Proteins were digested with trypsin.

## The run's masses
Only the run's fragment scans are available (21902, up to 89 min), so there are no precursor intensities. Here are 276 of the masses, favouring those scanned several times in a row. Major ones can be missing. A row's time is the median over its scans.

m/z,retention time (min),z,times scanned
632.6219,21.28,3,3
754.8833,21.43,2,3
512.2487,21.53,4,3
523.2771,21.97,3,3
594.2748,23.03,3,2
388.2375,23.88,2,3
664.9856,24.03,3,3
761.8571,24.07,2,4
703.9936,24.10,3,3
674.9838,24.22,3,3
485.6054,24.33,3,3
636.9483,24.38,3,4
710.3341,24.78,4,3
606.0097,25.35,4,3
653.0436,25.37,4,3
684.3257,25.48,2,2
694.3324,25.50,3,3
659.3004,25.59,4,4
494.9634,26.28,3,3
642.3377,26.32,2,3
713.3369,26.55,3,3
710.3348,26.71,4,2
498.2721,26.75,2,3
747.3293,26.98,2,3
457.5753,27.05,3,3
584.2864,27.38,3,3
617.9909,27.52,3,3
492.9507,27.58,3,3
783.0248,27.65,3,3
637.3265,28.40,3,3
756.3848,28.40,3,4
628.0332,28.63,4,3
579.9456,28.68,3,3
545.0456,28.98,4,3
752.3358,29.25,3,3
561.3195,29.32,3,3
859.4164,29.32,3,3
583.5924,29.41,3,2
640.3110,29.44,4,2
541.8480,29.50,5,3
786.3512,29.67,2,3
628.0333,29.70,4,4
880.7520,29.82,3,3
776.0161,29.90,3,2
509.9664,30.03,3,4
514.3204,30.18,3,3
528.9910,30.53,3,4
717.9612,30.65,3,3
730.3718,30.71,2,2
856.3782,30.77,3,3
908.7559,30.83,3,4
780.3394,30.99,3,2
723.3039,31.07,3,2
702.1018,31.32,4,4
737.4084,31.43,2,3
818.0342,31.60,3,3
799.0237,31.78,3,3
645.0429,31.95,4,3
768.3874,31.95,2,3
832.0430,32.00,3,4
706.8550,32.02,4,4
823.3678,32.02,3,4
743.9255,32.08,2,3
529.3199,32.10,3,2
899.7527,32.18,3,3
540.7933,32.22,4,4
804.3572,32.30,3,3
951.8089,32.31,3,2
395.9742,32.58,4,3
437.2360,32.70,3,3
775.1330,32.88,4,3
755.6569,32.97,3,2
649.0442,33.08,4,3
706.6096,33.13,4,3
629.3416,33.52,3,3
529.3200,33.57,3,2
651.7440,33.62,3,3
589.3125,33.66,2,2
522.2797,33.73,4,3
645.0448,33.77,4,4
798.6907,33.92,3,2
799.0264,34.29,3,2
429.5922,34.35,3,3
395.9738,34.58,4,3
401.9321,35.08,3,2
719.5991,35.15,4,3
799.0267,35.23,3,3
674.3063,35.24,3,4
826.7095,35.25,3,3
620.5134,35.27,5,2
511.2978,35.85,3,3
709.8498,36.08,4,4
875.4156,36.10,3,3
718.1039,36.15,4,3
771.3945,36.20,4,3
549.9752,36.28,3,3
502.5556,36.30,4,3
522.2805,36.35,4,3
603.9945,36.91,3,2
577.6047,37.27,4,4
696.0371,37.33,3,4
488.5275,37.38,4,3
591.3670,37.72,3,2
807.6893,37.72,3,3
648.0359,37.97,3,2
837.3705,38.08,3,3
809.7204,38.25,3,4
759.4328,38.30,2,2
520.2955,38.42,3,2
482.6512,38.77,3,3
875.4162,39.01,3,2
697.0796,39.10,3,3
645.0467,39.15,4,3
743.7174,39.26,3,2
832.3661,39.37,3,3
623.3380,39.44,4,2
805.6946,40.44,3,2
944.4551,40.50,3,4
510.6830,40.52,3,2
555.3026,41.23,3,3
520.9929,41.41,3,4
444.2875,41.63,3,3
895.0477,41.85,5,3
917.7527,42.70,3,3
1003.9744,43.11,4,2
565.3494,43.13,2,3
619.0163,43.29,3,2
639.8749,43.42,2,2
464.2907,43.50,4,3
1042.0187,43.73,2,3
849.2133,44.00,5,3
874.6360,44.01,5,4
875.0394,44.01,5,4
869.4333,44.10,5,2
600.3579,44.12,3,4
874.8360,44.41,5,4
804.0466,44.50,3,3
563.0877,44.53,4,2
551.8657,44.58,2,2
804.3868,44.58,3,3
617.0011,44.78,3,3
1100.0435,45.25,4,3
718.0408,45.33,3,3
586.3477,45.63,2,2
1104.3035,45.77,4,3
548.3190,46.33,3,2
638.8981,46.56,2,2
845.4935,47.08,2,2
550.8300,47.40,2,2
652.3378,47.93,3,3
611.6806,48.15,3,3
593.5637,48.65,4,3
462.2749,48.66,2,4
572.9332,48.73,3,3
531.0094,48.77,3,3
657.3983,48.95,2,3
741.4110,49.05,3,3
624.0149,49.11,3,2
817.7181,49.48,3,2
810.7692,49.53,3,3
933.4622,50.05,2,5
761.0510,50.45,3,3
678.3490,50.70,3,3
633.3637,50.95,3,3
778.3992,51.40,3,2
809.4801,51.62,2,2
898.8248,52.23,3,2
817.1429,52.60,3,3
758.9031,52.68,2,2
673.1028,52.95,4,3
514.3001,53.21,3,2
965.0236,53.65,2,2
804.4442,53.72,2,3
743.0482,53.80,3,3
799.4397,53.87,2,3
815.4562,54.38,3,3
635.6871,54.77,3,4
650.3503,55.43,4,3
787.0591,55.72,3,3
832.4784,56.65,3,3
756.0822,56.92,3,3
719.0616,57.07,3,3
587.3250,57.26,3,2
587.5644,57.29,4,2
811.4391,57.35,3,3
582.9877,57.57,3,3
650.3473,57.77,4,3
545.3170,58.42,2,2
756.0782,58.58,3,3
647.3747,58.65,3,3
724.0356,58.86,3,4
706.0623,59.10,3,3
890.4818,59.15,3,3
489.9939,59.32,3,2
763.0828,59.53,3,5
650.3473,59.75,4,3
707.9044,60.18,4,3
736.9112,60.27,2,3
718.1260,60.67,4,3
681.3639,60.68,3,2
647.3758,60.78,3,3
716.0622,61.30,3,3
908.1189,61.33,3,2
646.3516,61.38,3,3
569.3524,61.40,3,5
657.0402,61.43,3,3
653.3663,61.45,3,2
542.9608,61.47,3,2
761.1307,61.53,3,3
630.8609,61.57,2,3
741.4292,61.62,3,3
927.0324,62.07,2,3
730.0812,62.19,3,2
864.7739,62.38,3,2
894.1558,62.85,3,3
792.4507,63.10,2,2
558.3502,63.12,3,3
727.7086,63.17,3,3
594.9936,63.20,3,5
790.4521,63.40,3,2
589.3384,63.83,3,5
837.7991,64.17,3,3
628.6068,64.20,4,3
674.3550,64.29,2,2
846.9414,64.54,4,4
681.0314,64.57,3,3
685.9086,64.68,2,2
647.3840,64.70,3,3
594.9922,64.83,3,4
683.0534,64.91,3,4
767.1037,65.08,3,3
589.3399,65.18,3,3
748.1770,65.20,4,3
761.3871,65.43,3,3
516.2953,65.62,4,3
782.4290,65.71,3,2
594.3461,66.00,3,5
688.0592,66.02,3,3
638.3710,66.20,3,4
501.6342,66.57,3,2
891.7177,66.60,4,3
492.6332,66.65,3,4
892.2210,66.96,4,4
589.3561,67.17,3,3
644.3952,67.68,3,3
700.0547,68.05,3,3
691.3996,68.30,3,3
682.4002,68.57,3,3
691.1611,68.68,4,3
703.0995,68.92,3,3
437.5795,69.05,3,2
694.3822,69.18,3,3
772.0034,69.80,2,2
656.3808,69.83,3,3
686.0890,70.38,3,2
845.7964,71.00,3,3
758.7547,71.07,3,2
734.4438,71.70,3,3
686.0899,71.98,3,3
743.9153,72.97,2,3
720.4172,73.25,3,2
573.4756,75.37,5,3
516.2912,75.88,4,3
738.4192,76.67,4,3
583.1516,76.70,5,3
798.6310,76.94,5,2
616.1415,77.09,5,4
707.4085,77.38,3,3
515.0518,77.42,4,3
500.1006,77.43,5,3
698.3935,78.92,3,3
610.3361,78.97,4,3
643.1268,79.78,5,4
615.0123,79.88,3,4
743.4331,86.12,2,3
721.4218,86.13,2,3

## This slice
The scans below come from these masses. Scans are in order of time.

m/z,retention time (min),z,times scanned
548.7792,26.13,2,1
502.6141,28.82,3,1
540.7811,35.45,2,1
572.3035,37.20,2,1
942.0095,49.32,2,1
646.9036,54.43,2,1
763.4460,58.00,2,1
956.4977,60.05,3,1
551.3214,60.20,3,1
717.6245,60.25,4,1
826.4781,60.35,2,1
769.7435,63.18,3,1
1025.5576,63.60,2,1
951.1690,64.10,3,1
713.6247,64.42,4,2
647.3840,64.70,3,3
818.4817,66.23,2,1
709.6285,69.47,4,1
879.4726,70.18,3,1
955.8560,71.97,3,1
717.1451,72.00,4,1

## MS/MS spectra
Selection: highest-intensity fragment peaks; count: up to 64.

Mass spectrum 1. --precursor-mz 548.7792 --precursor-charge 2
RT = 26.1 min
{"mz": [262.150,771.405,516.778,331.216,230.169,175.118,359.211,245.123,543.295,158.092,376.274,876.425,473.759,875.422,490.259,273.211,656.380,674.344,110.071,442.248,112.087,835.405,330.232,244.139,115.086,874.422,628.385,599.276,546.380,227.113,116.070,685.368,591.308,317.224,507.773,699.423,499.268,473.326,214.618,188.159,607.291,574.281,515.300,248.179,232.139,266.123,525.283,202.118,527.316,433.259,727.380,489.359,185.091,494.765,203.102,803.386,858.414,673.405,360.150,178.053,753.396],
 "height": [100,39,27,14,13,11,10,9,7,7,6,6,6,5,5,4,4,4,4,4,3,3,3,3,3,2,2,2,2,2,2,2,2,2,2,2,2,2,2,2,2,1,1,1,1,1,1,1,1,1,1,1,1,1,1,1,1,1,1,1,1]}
Ion assignments:
175.12,y(1)
262.15,y(2)
490.26,y(4)
591.31,y(5)
359.21,b(1)
607.29,b(3)
835.41,b(5)
158.09,y(1)-NH3
244.14,y(2)-H2O
245.12,y(2)-NH3
360.15,y(3)-NH3
574.28,y(5)-NH3
674.34,y(6)-CH4SO
442.25,b(2)-CH4SO
543.30,b(3)-CH4SO
656.38,b(4)-CH4SO
771.41,b(5)-CH4SO
331.22,a(1)
516.78,prec-CH4SO^2
112.09,immonium R-NH3
230.17,intact tag
Top hit: (+229.16)-EM(+15.99)TLDSR
Assignment confidence: 99%

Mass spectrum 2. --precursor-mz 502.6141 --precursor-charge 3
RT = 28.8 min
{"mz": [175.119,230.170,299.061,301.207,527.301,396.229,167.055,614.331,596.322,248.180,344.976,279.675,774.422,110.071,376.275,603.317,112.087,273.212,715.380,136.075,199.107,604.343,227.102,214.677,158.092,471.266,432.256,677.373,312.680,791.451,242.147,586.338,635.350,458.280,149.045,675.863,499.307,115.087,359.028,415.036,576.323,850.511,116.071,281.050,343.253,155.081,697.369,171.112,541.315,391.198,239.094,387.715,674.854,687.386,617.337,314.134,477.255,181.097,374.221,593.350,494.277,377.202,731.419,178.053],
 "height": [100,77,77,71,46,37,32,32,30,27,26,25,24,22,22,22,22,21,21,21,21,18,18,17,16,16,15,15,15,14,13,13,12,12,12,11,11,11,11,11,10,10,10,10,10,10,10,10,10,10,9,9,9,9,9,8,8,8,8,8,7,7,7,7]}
Ion assignments:
175.12,y(1)
494.28,y(3)
593.35,y(4)
791.45,y(6)
396.23,y(6)^2
603.32,y(10)^2
301.21,b(1)
527.30,b(3)
614.33,b(4)
715.38,b(5)
158.09,y(1)-NH3
477.26,y(3)-NH3
576.32,y(4)-NH3
677.37,y(5)-NH3
774.42,y(6)-NH3
387.72,y(6)-NH3^2
596.32,b(4)-H2O
697.37,b(5)-H2O
273.21,a(1)
499.31,a(3)
586.34,a(4)
687.39,a(5)
171.11,int TP-CO
181.10,int TP-H2O
199.11,int TP
227.10,int PE
314.13,int PES
617.34,int PTVYR
112.09,immonium R-NH3
136.08,immonium Y
230.17,intact tag
Top hit: (+229.16)-APESTPTVYRR
Assignment confidence: 99%

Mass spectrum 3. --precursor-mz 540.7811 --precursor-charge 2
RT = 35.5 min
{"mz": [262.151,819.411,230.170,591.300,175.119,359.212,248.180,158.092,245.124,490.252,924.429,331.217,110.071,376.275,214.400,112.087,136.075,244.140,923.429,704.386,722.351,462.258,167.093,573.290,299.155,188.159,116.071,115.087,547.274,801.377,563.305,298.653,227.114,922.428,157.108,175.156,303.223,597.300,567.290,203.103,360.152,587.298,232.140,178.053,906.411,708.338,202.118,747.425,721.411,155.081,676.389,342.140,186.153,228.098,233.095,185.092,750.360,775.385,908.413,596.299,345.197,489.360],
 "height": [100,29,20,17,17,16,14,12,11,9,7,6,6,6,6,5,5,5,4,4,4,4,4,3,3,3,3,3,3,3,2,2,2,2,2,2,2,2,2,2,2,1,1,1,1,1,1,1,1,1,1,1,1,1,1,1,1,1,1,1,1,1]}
Compared with scan 1, the neutral mass is about 16.00 Da lighter. Recurring here: scan 1's b(1), y(1) and y(2). Moved by the same mass: that scan's b(3) to 591.30, b(5) to 819.41.
Ion assignments:
175.12,y(1)
262.15,y(2)
722.35,y(6)
359.21,b(1)
490.25,b(2)
591.30,b(3)
704.39,b(4)
819.41,b(5)
157.11,y(1)-H2O
158.09,y(1)-NH3
244.14,y(2)-H2O
245.12,y(2)-NH3
360.15,y(3)-NH3
573.29,b(3)-H2O
331.22,a(1)
462.26,a(2)
563.31,a(3)
676.39,a(4)
233.10,int MT
112.09,immonium R-NH3
230.17,intact tag
Top hit: (+229.16)-EMTLDSR
Assignment confidence: 99%

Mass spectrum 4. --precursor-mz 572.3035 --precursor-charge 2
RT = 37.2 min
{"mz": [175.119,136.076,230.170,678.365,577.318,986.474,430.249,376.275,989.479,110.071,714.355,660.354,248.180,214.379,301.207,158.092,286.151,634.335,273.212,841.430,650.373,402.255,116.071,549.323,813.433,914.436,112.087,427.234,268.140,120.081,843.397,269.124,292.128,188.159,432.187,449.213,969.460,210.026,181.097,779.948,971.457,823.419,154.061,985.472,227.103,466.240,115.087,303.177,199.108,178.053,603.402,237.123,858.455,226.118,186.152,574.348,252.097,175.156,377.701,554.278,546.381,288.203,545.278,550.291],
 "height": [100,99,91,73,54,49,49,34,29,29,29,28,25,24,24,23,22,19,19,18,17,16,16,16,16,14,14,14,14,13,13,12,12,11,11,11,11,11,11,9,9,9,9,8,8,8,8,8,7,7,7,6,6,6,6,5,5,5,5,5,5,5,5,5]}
Ion assignments:
175.12,y(1)
303.18,y(2)
466.24,y(3)
714.36,y(5)
843.40,y(6)
301.21,b(1)
430.25,b(2)
577.32,b(3)
678.37,b(4)
841.43,b(5)
158.09,y(1)-NH3
286.15,y(2)-NH3
449.21,y(3)-NH3
660.35,b(4)-H2O
823.42,b(5)-H2O
273.21,a(1)
402.26,a(2)
549.32,a(3)
650.37,a(4)
813.43,a(5)
292.13,int YQ
112.09,immonium R-NH3
120.08,immonium F
136.08,immonium Y
230.17,intact tag
Top hit: (+229.16)-AEFTYQR
Assignment confidence: 99%

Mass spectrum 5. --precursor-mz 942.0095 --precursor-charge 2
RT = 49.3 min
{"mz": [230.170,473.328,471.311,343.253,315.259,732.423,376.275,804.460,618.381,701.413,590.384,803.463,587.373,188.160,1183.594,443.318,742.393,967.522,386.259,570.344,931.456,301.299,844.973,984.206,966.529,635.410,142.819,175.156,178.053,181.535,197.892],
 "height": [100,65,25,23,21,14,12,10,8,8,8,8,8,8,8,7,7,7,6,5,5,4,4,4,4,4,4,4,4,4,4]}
Ion assignments:
376.28,y(1)
473.33,y(2)
587.37,y(3)
701.41,y(4)
343.25,b(1)
471.31,b(2)
618.38,b(3)
732.42,b(4)
803.46,b(5)
966.53,b(6)
570.34,y(3)-NH3
315.26,a(1)
443.32,a(2)
590.38,a(3)
230.17,intact tag
Top hit: (+229.16)-LQFNAYTDNNPK(+229.16)
Assignment confidence: 99%

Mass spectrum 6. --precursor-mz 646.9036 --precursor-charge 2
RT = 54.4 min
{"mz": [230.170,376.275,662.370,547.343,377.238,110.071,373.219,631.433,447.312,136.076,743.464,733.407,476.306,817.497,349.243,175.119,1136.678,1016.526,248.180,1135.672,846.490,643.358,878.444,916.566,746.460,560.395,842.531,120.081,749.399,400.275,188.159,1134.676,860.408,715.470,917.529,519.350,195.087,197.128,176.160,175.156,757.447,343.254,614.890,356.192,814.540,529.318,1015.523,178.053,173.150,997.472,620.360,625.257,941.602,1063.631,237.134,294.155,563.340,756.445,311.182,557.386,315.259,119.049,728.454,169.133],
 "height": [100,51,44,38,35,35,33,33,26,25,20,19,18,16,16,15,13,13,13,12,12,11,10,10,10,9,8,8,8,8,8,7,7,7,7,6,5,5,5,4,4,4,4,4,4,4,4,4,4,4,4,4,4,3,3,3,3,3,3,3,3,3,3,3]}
Ion assignments:
376.28,y(1)
447.31,y(2)
560.40,y(3)
631.43,y(4)
746.46,y(5)
817.50,y(6)
916.57,y(7)
377.24,b(1)
476.31,b(2)
547.34,b(3)
662.37,b(4)
733.41,b(5)
846.49,b(6)
917.53,b(7)
728.45,y(5)-H2O
349.24,a(1)
519.35,a(3)
120.08,immonium F
230.17,intact tag
Top hit: (+229.16)-FVADALAK(+229.16)
Assignment confidence: 99%

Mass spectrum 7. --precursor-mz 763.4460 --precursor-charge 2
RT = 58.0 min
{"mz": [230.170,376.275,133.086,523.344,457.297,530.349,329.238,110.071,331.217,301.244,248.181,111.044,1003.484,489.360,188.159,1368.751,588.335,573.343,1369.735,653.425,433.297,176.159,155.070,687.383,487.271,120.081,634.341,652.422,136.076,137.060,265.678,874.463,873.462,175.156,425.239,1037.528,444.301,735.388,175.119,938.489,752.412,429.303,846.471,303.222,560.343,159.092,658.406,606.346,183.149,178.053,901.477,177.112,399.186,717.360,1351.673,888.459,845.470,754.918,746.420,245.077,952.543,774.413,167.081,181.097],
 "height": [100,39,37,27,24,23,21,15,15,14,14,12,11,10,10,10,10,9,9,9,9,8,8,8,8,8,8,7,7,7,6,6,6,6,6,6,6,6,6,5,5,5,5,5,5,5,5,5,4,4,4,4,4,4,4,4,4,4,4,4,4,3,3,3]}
Ion assignments:
376.28,y(1)
489.36,y(2)
652.42,y(3)
952.54,y(5)
331.22,b(1)
444.30,b(2)
573.34,b(3)
687.38,b(4)
873.46,b(5)
303.22,a(1)
845.47,a(5)
136.08,immonium Y
159.09,immonium W
230.17,intact tag
653.43,y(3) iso1
846.47,a(5) iso1
874.46,b(5) iso1
Top hit: (+229.16)-TIENWYLK(+229.16) as its M+1 isotope
Assignment confidence: 99%

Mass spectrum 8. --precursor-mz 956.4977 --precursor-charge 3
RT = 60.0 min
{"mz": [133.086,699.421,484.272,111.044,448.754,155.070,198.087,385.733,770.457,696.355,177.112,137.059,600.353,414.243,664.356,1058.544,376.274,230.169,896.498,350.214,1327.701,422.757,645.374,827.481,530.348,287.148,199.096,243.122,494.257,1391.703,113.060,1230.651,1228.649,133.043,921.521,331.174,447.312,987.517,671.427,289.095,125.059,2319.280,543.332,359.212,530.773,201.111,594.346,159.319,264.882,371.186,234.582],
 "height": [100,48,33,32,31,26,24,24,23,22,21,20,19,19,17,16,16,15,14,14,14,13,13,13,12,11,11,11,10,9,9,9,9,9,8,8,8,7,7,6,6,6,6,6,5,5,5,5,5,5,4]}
Ion assignments:
376.27,y(1)
447.31,y(2)
594.35,y(3)
359.21,b(1)
543.33,b(3)
600.35,b(4)
699.42,b(5)
770.46,b(6)
827.48,b(7)
987.52,b(8)
1058.54,b(9)
1228.65,b(11)
530.35,y(3)-CH4SO
645.37,y(4)-CH4SO
921.52,y(6)-CH4SO
1391.70,y(10)-CH4SO
671.43,a(5)
289.10,int AGC(+57.02)
133.04,immonium C(cam)
230.17,intact tag
Top hit: (+229.16)-ELAGVAGC(+57.02)AVAIAPPEM(+15.99)YIDM(+15.99)AK(+229.16)
Assignment confidence: 99%

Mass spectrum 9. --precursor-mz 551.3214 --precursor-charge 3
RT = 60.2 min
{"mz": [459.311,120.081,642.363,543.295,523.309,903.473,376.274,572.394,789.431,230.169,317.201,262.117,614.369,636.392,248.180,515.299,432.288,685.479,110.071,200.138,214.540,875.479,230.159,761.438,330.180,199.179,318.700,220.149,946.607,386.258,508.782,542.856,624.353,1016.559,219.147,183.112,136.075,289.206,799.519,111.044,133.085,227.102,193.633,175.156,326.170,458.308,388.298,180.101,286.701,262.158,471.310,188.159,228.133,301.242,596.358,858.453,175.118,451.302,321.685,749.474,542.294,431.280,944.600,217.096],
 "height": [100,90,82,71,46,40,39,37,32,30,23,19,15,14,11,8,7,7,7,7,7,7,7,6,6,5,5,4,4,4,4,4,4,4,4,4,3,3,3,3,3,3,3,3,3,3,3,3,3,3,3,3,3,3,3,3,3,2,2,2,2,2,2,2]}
Ion assignments:
376.27,y(1)
523.31,y(2)
262.16,y(2)^2
636.39,y(3)
318.70,y(3)^2
749.47,y(4)
317.20,b(1)
543.30,b(3)
642.36,b(4)
789.43,b(5)
903.47,b(6)
1016.56,b(7)
459.31,y(2)-CH4SO
230.16,y(2)-CH4SO^2
572.39,y(3)-CH4SO
286.70,y(3)-CH4SO^2
685.48,y(4)-CH4SO
799.52,y(5)-CH4SO
624.35,b(4)-H2O
289.21,a(1)
386.26,a(2)
515.30,a(3)
614.37,a(4)
761.44,a(5)
875.48,a(6)
200.14,int NL-CO
227.10,int PE
228.13,int NL
262.12,int FN
326.17,int PEV
120.08,immonium F
230.17,intact tag
Top hit: (+229.16)-SPEVFNLIM(+15.99)K(+229.16)
Assignment confidence: 99%

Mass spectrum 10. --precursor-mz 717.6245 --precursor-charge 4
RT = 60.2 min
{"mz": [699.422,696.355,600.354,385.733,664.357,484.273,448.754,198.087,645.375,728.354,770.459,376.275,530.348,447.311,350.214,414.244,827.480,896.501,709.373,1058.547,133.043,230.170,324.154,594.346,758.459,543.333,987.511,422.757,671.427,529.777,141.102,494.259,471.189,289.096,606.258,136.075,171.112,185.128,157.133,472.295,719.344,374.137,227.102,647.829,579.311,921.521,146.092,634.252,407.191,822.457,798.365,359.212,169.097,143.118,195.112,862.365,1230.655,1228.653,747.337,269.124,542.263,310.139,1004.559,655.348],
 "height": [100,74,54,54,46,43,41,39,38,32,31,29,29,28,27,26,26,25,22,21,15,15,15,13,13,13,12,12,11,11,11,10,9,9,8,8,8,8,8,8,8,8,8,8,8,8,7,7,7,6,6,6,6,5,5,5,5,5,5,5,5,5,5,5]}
Same neutral mass as scan 8, in a different charge state and at about the same time. Recurring here: that scan's b(6), b(7), b(8), b(9), b(11), y(1), y(2) and y(3).
Ion assignments:
376.28,y(1)
447.31,y(2)
594.35,y(3)
709.37,y(4)
822.46,y(5)
728.35,y(10)^2
359.21,b(1)
472.30,b(2)
543.33,b(3)
600.35,b(4)
699.42,b(5)
770.46,b(6)
827.48,b(7)
987.51,b(8)
1058.55,b(9)
1228.65,b(11)
530.35,y(3)-CH4SO
645.38,y(4)-CH4SO
758.46,y(5)-CH4SO
921.52,y(6)-CH4SO
696.36,y(10)-CH4SO^2
719.34,y(10)-H2O^2
671.43,a(5)
289.10,int AGC(+57.02)
324.15,int PPE
374.14,int PEM(+15.99)
471.19,int PPEM(+15.99)
634.25,int PPEM(+15.99)Y
747.34,int PPEM(+15.99)YI
133.04,immonium C(cam)
136.08,immonium Y
230.17,intact tag
Top hit: (+229.16)-ELAGVAGC(+57.02)AVAIAPPEM(+15.99)YIDM(+15.99)AK(+229.16)
Assignment confidence: 99%

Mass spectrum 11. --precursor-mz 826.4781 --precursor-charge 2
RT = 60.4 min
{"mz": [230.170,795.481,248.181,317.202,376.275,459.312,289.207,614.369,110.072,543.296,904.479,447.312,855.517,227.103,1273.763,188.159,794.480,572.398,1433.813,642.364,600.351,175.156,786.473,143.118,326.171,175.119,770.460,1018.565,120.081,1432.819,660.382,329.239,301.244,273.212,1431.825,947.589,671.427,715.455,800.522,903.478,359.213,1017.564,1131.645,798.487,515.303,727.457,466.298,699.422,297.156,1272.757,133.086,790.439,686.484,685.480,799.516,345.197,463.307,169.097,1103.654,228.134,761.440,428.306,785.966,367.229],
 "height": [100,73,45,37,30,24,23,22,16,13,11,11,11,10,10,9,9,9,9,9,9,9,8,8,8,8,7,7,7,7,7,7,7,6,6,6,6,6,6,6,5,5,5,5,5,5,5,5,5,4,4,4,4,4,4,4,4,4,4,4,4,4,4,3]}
Same neutral mass as scan 9, at another charge and at about the same time. Recurring here: that scan's b(1), b(3), b(4), b(6) and y(1).
Ion assignments:
376.28,y(1)
317.20,b(1)
543.30,b(3)
642.36,b(4)
903.48,b(6)
459.31,y(2)-CH4SO
572.40,y(3)-CH4SO
685.48,y(4)-CH4SO
289.21,a(1)
515.30,a(3)
794.48,prec-CH4SO^2
120.08,immonium F
230.17,intact tag
Top hit: (+229.16)-SPEVFNLIM(+15.99)K(+229.16)
Assignment confidence: 98%
Another precursor seems to contribute: (+229.16)-VVADIAGVPAQINIAEVRK(+229.16)PELDAK(+229.16)/4 at m/z 826.74, with b(2) 428.31, y(2) 447.31, b(4) 614.37, b(5) 727.46, b(6) 798.49, b(7) 855.52

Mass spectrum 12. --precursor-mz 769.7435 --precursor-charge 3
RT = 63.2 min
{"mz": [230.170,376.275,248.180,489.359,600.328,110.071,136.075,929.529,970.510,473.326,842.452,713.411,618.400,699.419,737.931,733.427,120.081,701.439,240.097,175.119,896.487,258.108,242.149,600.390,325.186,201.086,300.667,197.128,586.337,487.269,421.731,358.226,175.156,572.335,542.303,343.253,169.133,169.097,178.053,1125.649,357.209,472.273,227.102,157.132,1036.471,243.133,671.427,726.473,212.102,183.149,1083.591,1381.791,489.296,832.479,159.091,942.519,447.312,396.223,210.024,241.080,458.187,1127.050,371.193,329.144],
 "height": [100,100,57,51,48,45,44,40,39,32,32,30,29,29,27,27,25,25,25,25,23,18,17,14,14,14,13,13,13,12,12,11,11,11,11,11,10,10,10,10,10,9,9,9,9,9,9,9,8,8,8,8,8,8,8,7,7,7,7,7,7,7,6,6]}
Ion assignments:
376.28,y(1)
489.36,y(2)
618.40,y(3)
733.43,y(4)
896.49,y(5)
358.23,b(1)
472.27,b(2)
600.33,b(3)
713.41,b(4)
842.45,b(5)
970.51,b(6)
1083.59,b(7)
600.39,y(3)-H2O
572.34,a(3)
942.52,a(6)
329.14,int AEQ
371.19,int QLE
136.08,immonium Y
230.17,intact tag
Top hit: (+229.16)-QNQLEQLAEQYDELK(+229.16)
Assignment confidence: 99%

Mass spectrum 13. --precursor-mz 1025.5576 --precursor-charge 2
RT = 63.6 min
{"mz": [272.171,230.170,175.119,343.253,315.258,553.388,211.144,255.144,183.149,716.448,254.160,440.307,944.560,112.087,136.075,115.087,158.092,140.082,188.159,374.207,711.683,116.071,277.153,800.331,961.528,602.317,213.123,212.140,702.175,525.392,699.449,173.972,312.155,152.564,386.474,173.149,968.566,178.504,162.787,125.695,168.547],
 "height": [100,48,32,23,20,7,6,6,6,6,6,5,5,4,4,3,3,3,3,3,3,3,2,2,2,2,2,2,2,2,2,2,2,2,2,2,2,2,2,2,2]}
Ion assignments:
175.12,y(1)
272.17,y(2)
343.25,b(1)
440.31,b(2)
553.39,b(3)
716.45,b(4)
944.56,b(6)
158.09,y(1)-NH3
254.16,y(2)-H2O
255.14,y(2)-NH3
315.26,a(1)
525.39,a(3)
183.15,int PI-CO
211.14,int PI
277.15,int IY
312.16,int PVD
374.21,int PIY
602.32,int PIYLD
112.09,immonium R-NH3
136.08,immonium Y
230.17,intact tag
Top hit: (+229.16)-LPIYLDYSATTPVDPR
Assignment confidence: 90%

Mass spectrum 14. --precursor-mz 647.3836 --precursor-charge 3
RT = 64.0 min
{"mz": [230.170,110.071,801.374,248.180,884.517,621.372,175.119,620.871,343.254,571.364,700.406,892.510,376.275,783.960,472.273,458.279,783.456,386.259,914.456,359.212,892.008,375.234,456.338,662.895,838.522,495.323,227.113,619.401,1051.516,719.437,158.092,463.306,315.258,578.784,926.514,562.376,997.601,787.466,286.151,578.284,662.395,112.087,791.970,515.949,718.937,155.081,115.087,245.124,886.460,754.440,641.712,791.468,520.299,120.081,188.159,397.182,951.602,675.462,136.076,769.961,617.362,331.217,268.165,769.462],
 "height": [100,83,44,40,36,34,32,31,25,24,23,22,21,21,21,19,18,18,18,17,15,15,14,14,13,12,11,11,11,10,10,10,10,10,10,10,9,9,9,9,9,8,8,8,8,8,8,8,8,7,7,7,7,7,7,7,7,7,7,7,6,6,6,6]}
Ion assignments:
175.12,y(1)
375.23,y(3)
617.36,y(5)
787.47,y(7)
884.52,y(8)
997.60,y(9)
620.87,y(11)^2
791.47,y(14)^2
359.21,b(1)
458.28,b(2)
571.36,b(3)
700.41,b(4)
472.27,b(6)^2
662.40,b(10)^2
718.94,b(11)^2
783.46,b(12)^2
158.09,y(1)-NH3
245.12,y(2)-NH3
769.46,y(7)-H2O
926.51,b(6)-NH3
520.30,b(7)-NH3^2
331.22,a(1)
641.71,prec-NH3^3
268.17,int LPG
112.09,immonium R-NH3
230.17,intact tag
621.37,y(11)^2 iso1
719.44,b(11)^2 iso1
783.96,b(12)^2 iso1
791.97,y(14)^2 iso1
Top hit: (+229.16)-EVLESRLPGILELSR
Assignment confidence: 99%

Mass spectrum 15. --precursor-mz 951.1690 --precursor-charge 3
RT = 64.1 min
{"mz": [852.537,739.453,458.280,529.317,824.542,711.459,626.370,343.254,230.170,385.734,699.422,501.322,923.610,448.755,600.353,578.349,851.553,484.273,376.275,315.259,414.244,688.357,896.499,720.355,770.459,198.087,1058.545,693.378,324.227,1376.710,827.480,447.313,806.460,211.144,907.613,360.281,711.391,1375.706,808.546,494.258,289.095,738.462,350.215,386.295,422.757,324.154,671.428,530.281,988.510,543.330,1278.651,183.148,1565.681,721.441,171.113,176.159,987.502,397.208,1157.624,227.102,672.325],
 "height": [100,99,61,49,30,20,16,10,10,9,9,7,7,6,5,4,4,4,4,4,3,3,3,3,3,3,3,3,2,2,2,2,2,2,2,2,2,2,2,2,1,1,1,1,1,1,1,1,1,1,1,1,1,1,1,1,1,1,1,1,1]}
Compared with scan 10, the neutral mass is about 15.98 Da lighter. The peaks in common include that scan's b(4), b(5), b(6), b(7), b(8), b(9), y(1) and y(2). Moved by the same mass, divided by the ion's charge: that scan's y(3) to 578.35, y(4) to 693.38, y(5) to 806.46, y(10)^2 to 720.36.
Ion assignments:
376.28,y(1)
447.31,y(2)
578.35,y(3)
693.38,y(4)
806.46,y(5)
720.36,y(10)^2
543.33,b(3)
600.35,b(4)
699.42,b(5)
770.46,b(6)
827.48,b(7)
987.50,b(8)
1058.55,b(9)
1157.62,b(10)
1278.65,y(9)-CH4SO
1375.71,y(10)-CH4SO
688.36,y(10)-CH4SO^2
671.43,a(5)
230.17,intact tag
988.51,b(8) iso1
1376.71,y(10)-CH4SO iso1
Top hit: (+229.16)-ELAGVAGC(+57.02)AVAIAPPEM(+15.99)YIDMAK(+229.16)
Assignment confidence: 90%

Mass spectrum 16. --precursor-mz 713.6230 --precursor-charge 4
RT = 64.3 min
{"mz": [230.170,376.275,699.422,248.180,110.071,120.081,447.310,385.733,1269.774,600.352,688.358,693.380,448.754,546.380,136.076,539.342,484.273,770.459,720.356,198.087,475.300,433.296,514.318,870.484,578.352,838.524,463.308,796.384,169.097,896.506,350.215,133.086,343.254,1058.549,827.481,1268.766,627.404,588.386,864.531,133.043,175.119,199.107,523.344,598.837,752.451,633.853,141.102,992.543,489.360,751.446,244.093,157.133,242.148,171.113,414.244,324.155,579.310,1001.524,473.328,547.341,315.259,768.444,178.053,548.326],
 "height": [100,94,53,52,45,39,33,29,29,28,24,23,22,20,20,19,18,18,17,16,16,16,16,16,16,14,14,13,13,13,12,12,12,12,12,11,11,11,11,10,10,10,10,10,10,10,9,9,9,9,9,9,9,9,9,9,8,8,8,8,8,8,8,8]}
The same neutral mass as scan 15, at another charge and at about the same time. Recurring here: scan 15's b(6), b(7), b(9), y(1), y(2), y(3), y(4) and y(10)^2.
Ion assignments:
376.28,y(1)
447.31,y(2)
578.35,y(3)
693.38,y(4)
720.36,y(10)^2
600.35,b(4)
699.42,b(5)
770.46,b(6)
827.48,b(7)
1058.55,b(9)
688.36,y(10)-CH4SO^2
752.45,b(6)-H2O
242.15,int LAG
324.16,int PPE
133.04,immonium C(cam)
136.08,immonium Y
230.17,intact tag
Top hit: (+229.16)-ELAGVAGC(+57.02)AVAIAPPEM(+15.99)YIDMAK(+229.16)
Assignment confidence: 90%

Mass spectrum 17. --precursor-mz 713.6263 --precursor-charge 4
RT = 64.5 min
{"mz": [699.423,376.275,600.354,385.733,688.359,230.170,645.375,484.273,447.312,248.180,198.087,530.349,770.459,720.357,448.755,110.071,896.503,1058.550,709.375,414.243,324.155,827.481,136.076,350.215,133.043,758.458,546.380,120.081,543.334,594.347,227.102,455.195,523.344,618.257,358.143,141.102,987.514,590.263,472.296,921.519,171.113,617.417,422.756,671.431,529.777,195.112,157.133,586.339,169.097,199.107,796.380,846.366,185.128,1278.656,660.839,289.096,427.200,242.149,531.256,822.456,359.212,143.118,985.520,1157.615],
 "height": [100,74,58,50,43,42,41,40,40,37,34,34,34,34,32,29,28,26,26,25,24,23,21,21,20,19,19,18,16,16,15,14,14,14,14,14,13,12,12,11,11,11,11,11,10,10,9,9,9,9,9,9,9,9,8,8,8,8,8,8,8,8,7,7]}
Same neutral mass as scan 15, at another charge and at about the same time. A modification may sit on another residue here, which would move the fragments between the two sites. Recurring here: scan 15's b(6), b(7), b(8), b(9), b(10), y(1), y(2) and y(10)^2.
Ion assignments:
376.28,y(1)
447.31,y(2)
594.35,y(3)
709.38,y(4)
822.46,y(5)
985.52,y(6)
720.36,y(10)^2
359.21,b(1)
472.30,b(2)
543.33,b(3)
600.35,b(4)
699.42,b(5)
770.46,b(6)
827.48,b(7)
987.51,b(8)
1058.55,b(9)
1157.62,b(10)
530.35,y(3)-CH4SO
645.38,y(4)-CH4SO
758.46,y(5)-CH4SO
921.52,y(6)-CH4SO
1278.66,y(9)-CH4SO
688.36,y(10)-CH4SO^2
671.43,a(5)
242.15,int LAG
289.10,int AGC(+57.02)
324.16,int PPE
358.14,int PEM
455.20,int PPEM
618.26,int PPEMY
133.04,immonium C(cam)
136.08,immonium Y
230.17,intact tag
Top hit: (+229.16)-ELAGVAGC(+57.02)AVAIAPPEMYIDM(+15.99)AK(+229.16)
Assignment confidence: 99%

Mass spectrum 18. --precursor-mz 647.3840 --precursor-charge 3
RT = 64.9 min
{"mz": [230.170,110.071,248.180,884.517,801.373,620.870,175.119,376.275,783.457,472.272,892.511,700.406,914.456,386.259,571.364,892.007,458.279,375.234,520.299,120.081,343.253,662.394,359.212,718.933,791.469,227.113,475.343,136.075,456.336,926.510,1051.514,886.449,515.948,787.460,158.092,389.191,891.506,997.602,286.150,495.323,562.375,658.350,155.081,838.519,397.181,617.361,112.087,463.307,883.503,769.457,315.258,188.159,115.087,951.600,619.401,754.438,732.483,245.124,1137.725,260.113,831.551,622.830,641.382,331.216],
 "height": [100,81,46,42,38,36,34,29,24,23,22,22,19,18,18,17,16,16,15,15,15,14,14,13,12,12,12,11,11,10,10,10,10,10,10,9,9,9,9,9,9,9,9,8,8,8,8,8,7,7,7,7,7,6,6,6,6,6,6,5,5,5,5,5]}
The same precursor as scan 14. The peaks in common include that scan's y(1), y(3), y(5), y(7), y(8), y(9), y(11)^2 and y(14)^2.
Ion assignments:
175.12,y(1)
375.23,y(3)
617.36,y(5)
787.46,y(7)
884.52,y(8)
997.60,y(9)
620.87,y(11)^2
791.47,y(14)^2
359.21,b(1)
458.28,b(2)
571.36,b(3)
700.41,b(4)
472.27,b(6)^2
662.39,b(10)^2
718.93,b(11)^2
783.46,b(12)^2
158.09,y(1)-NH3
245.12,y(2)-NH3
769.46,y(7)-H2O
926.51,b(6)-NH3
520.30,b(7)-NH3^2
331.22,a(1)
641.38,prec-H2O^3
112.09,immonium R-NH3
230.17,intact tag
Top hit: (+229.16)-EVLESRLPGILELSR
Assignment confidence: 99%

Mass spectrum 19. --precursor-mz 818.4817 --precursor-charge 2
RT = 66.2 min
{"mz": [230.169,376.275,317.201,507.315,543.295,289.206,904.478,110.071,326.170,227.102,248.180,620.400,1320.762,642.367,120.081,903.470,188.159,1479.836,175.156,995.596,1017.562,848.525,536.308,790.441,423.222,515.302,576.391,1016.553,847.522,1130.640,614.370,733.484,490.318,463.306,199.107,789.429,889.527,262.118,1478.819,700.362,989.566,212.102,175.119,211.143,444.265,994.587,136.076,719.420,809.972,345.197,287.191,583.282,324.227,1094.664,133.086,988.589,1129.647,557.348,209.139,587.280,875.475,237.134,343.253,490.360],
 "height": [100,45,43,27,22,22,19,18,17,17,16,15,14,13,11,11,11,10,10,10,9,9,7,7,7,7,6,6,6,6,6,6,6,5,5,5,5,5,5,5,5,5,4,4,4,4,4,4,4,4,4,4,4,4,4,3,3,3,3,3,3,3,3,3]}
Relative to scan 11, this peptide measures about 15.99 Da lighter. Shared peaks include scan 11's b(1), b(3), b(4), b(6) and y(1).
Ion assignments:
376.28,y(1)
507.32,y(2)
620.40,y(3)
733.48,y(4)
847.52,y(5)
994.59,y(6)
317.20,b(1)
543.30,b(3)
642.37,b(4)
789.43,b(5)
903.47,b(6)
1016.55,b(7)
1129.65,b(8)
289.21,a(1)
515.30,a(3)
614.37,a(4)
875.48,a(6)
809.97,prec-NH3^2
326.17,int PEV
587.28,int PEVFN
700.36,int PEVFNL
120.08,immonium F
230.17,intact tag
Top hit: (+229.16)-SPEVFNLIMK(+229.16)
Assignment confidence: 99%

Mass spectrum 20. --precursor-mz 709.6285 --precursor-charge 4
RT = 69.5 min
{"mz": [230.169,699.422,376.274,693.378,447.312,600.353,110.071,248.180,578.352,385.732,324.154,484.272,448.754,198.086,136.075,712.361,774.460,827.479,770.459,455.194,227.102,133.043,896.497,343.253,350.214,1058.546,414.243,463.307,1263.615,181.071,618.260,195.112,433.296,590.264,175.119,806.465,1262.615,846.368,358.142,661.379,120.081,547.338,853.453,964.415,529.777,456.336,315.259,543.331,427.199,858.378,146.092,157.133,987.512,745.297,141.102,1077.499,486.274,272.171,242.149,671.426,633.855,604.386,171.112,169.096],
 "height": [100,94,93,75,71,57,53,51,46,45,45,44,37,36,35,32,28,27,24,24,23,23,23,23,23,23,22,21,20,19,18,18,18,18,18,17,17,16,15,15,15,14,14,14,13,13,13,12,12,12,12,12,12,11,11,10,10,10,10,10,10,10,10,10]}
Relative to scan 16, this peptide measures about 15.98 Da lighter. Shared peaks include that scan's b(5), b(6), b(7), b(9), y(1), y(2), y(3) and y(4). Moved by the same mass, divided by the ion's charge: scan 16's y(10)^2 to 712.36.
Ion assignments:
376.27,y(1)
447.31,y(2)
578.35,y(3)
693.38,y(4)
806.47,y(5)
712.36,y(10)^2
543.33,b(3)
600.35,b(4)
699.42,b(5)
770.46,b(6)
827.48,b(7)
987.51,b(8)
1058.55,b(9)
671.43,a(5)
242.15,int LAG
324.15,int PPE
358.14,int PEM
455.19,int PPEM
618.26,int PPEMY
133.04,immonium C(cam)
136.08,immonium Y
230.17,intact tag
Top hit: (+229.16)-ELAGVAGC(+57.02)AVAIAPPEMYIDMAK(+229.16)
Assignment confidence: 99%

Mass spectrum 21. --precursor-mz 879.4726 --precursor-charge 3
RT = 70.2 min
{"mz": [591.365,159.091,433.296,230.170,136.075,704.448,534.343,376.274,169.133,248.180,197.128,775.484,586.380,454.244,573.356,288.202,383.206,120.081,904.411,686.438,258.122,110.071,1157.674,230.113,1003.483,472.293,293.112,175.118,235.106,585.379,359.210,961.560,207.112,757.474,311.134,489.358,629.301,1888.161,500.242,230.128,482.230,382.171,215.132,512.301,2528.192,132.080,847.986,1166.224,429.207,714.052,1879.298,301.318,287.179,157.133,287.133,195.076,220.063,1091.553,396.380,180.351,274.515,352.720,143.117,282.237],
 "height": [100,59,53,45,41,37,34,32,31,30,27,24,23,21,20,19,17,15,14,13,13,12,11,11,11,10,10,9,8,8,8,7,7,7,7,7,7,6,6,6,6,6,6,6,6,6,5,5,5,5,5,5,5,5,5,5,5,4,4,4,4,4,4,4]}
Ion assignments:
376.27,y(1)
433.30,y(2)
534.34,y(3)
591.37,y(4)
704.45,y(5)
775.48,y(6)
961.56,y(7)
1157.67,y(9)
230.11,b(2)
287.13,b(3)
429.21,b(5)
500.24,b(6)
904.41,b(10)
1003.48,b(11)
573.36,y(4)-H2O
287.18,y(4)-H2O^2
686.44,y(5)-H2O
757.47,y(6)-H2O
482.23,b(6)-H2O
629.30,b(7)-H2O
169.13,int PV-CO
197.13,int PV
207.11,int AY-CO
230.13,int WA-CO
235.11,int AY
258.12,int WA
293.11,int YE
383.21,int PVW
454.24,int PVWA
120.08,immonium F
136.08,immonium Y
159.09,immonium W
230.17,intact tag
Top hit: TQGAAAFEGAVIAYEPVWAIGTGK(+229.16)
Assignment confidence: 99%

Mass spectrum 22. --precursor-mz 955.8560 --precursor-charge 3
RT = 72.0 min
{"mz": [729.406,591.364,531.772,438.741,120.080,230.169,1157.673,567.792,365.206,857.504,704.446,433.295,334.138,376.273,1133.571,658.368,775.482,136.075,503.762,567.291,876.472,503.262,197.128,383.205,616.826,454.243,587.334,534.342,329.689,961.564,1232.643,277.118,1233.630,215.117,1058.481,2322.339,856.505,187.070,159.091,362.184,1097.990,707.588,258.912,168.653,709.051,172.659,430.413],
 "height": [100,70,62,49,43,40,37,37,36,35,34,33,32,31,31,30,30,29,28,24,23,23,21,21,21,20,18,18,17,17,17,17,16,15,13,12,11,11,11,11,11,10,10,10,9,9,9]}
Against scan 21, this peptide measures about 229.15 Da heavier. Shared peaks include that scan's y(1), y(2), y(3), y(4), y(5), y(6), y(7) and y(9). Moved by the same mass: scan 21's b(5) to 658.37, b(6) to 729.41, b(10) to 1133.57, b(11) to 1232.64.
Ion assignments:
376.27,y(1)
433.30,y(2)
534.34,y(3)
591.36,y(4)
704.45,y(5)
775.48,y(6)
961.56,y(7)
1157.67,y(9)
587.33,b(4)
658.37,b(5)
729.41,b(6)
876.47,b(7)
1133.57,b(10)
1232.64,b(11)
187.07,int EG
197.13,int PV
277.12,int FE
334.14,int FEG
383.21,int PVW
454.24,int PVWA
120.08,immonium F
136.08,immonium Y
159.09,immonium W
230.17,intact tag
Top hit: (+229.16)-TQGAAAFEGAVIAYEPVWAIGTGK(+229.16)
Assignment confidence: 99%

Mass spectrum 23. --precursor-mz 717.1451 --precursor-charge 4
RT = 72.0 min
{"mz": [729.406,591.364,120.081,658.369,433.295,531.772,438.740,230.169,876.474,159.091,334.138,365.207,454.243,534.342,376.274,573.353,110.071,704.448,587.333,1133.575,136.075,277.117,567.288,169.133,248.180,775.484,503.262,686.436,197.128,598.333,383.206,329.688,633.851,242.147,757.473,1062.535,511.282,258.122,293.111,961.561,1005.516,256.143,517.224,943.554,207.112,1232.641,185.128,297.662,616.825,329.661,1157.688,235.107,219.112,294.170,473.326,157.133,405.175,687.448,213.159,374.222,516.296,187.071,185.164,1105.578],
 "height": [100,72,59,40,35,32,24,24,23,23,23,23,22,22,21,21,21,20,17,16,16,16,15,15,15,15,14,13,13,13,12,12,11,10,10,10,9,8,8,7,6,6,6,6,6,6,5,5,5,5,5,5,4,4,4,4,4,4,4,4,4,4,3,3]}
The same neutral mass as scan 22, in a different charge state and at about the same time. The peaks in common include scan 22's y(1), y(2), y(3), y(4), y(5), y(6), y(7) and y(9).
Ion assignments:
376.27,y(1)
433.30,y(2)
534.34,y(3)
591.36,y(4)
704.45,y(5)
775.48,y(6)
961.56,y(7)
1157.69,y(9)
516.30,b(3)
587.33,b(4)
658.37,b(5)
729.41,b(6)
876.47,b(7)
1005.52,b(8)
1062.54,b(9)
1133.58,b(10)
1232.64,b(11)
573.35,y(4)-H2O
686.44,y(5)-H2O
757.47,y(6)-H2O
943.55,y(7)-H2O
1105.58,a(10)
157.13,int IA-CO
169.13,int PV-CO
185.13,int IA
185.16,int VI-CO
187.07,int EG
197.13,int PV
207.11,int AY-CO
213.16,int VI
219.11,int AF
235.11,int AY
242.15,int AIG
258.12,int WA
277.12,int FE
293.11,int YE
334.14,int FEG
383.21,int PVW
405.18,int AFEG
454.24,int PVWA
120.08,immonium F
136.08,immonium Y
159.09,immonium W
230.17,intact tag
Top hit: (+229.16)-TQGAAAFEGAVIAYEPVWAIGTGK(+229.16)
Assignment confidence: 99%

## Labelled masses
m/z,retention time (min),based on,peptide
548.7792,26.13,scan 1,(+229.16)-EM(+15.99)TLDSR
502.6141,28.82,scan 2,(+229.16)-APESTPTVYRR
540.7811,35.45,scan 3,(+229.16)-EMTLDSR
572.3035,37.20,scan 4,(+229.16)-AEFTYQR
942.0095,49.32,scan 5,(+229.16)-LQFNAYTDNNPK(+229.16)
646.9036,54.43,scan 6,(+229.16)-FVADALAK(+229.16)
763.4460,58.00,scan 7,(+229.16)-TIENWYLK(+229.16) as its M+1 isotope
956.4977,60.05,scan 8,(+229.16)-ELAGVAGC(+57.02)AVAIAPPEM(+15.99)YIDM(+15.99)AK(+229.16)
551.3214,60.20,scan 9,(+229.16)-SPEVFNLIM(+15.99)K(+229.16)
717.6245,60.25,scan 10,(+229.16)-ELAGVAGC(+57.02)AVAIAPPEM(+15.99)YIDM(+15.99)AK(+229.16)
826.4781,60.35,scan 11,(+229.16)-SPEVFNLIM(+15.99)K(+229.16)
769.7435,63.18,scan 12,(+229.16)-QNQLEQLAEQYDELK(+229.16)
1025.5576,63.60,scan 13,(+229.16)-LPIYLDYSATTPVDPR
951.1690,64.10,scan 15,(+229.16)-ELAGVAGC(+57.02)AVAIAPPEM(+15.99)YIDMAK(+229.16)
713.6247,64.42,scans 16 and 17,(+229.16)-ELAGVAGC(+57.02)AVAIAPPEMYIDM(+15.99)AK(+229.16)
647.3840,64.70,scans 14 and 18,(+229.16)-EVLESRLPGILELSR
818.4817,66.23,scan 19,(+229.16)-SPEVFNLIMK(+229.16)
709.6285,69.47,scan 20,(+229.16)-ELAGVAGC(+57.02)AVAIAPPEMYIDMAK(+229.16)
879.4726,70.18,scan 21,TQGAAAFEGAVIAYEPVWAIGTGK(+229.16)
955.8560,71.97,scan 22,(+229.16)-TQGAAAFEGAVIAYEPVWAIGTGK(+229.16)
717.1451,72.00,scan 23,(+229.16)-TQGAAAFEGAVIAYEPVWAIGTGK(+229.16)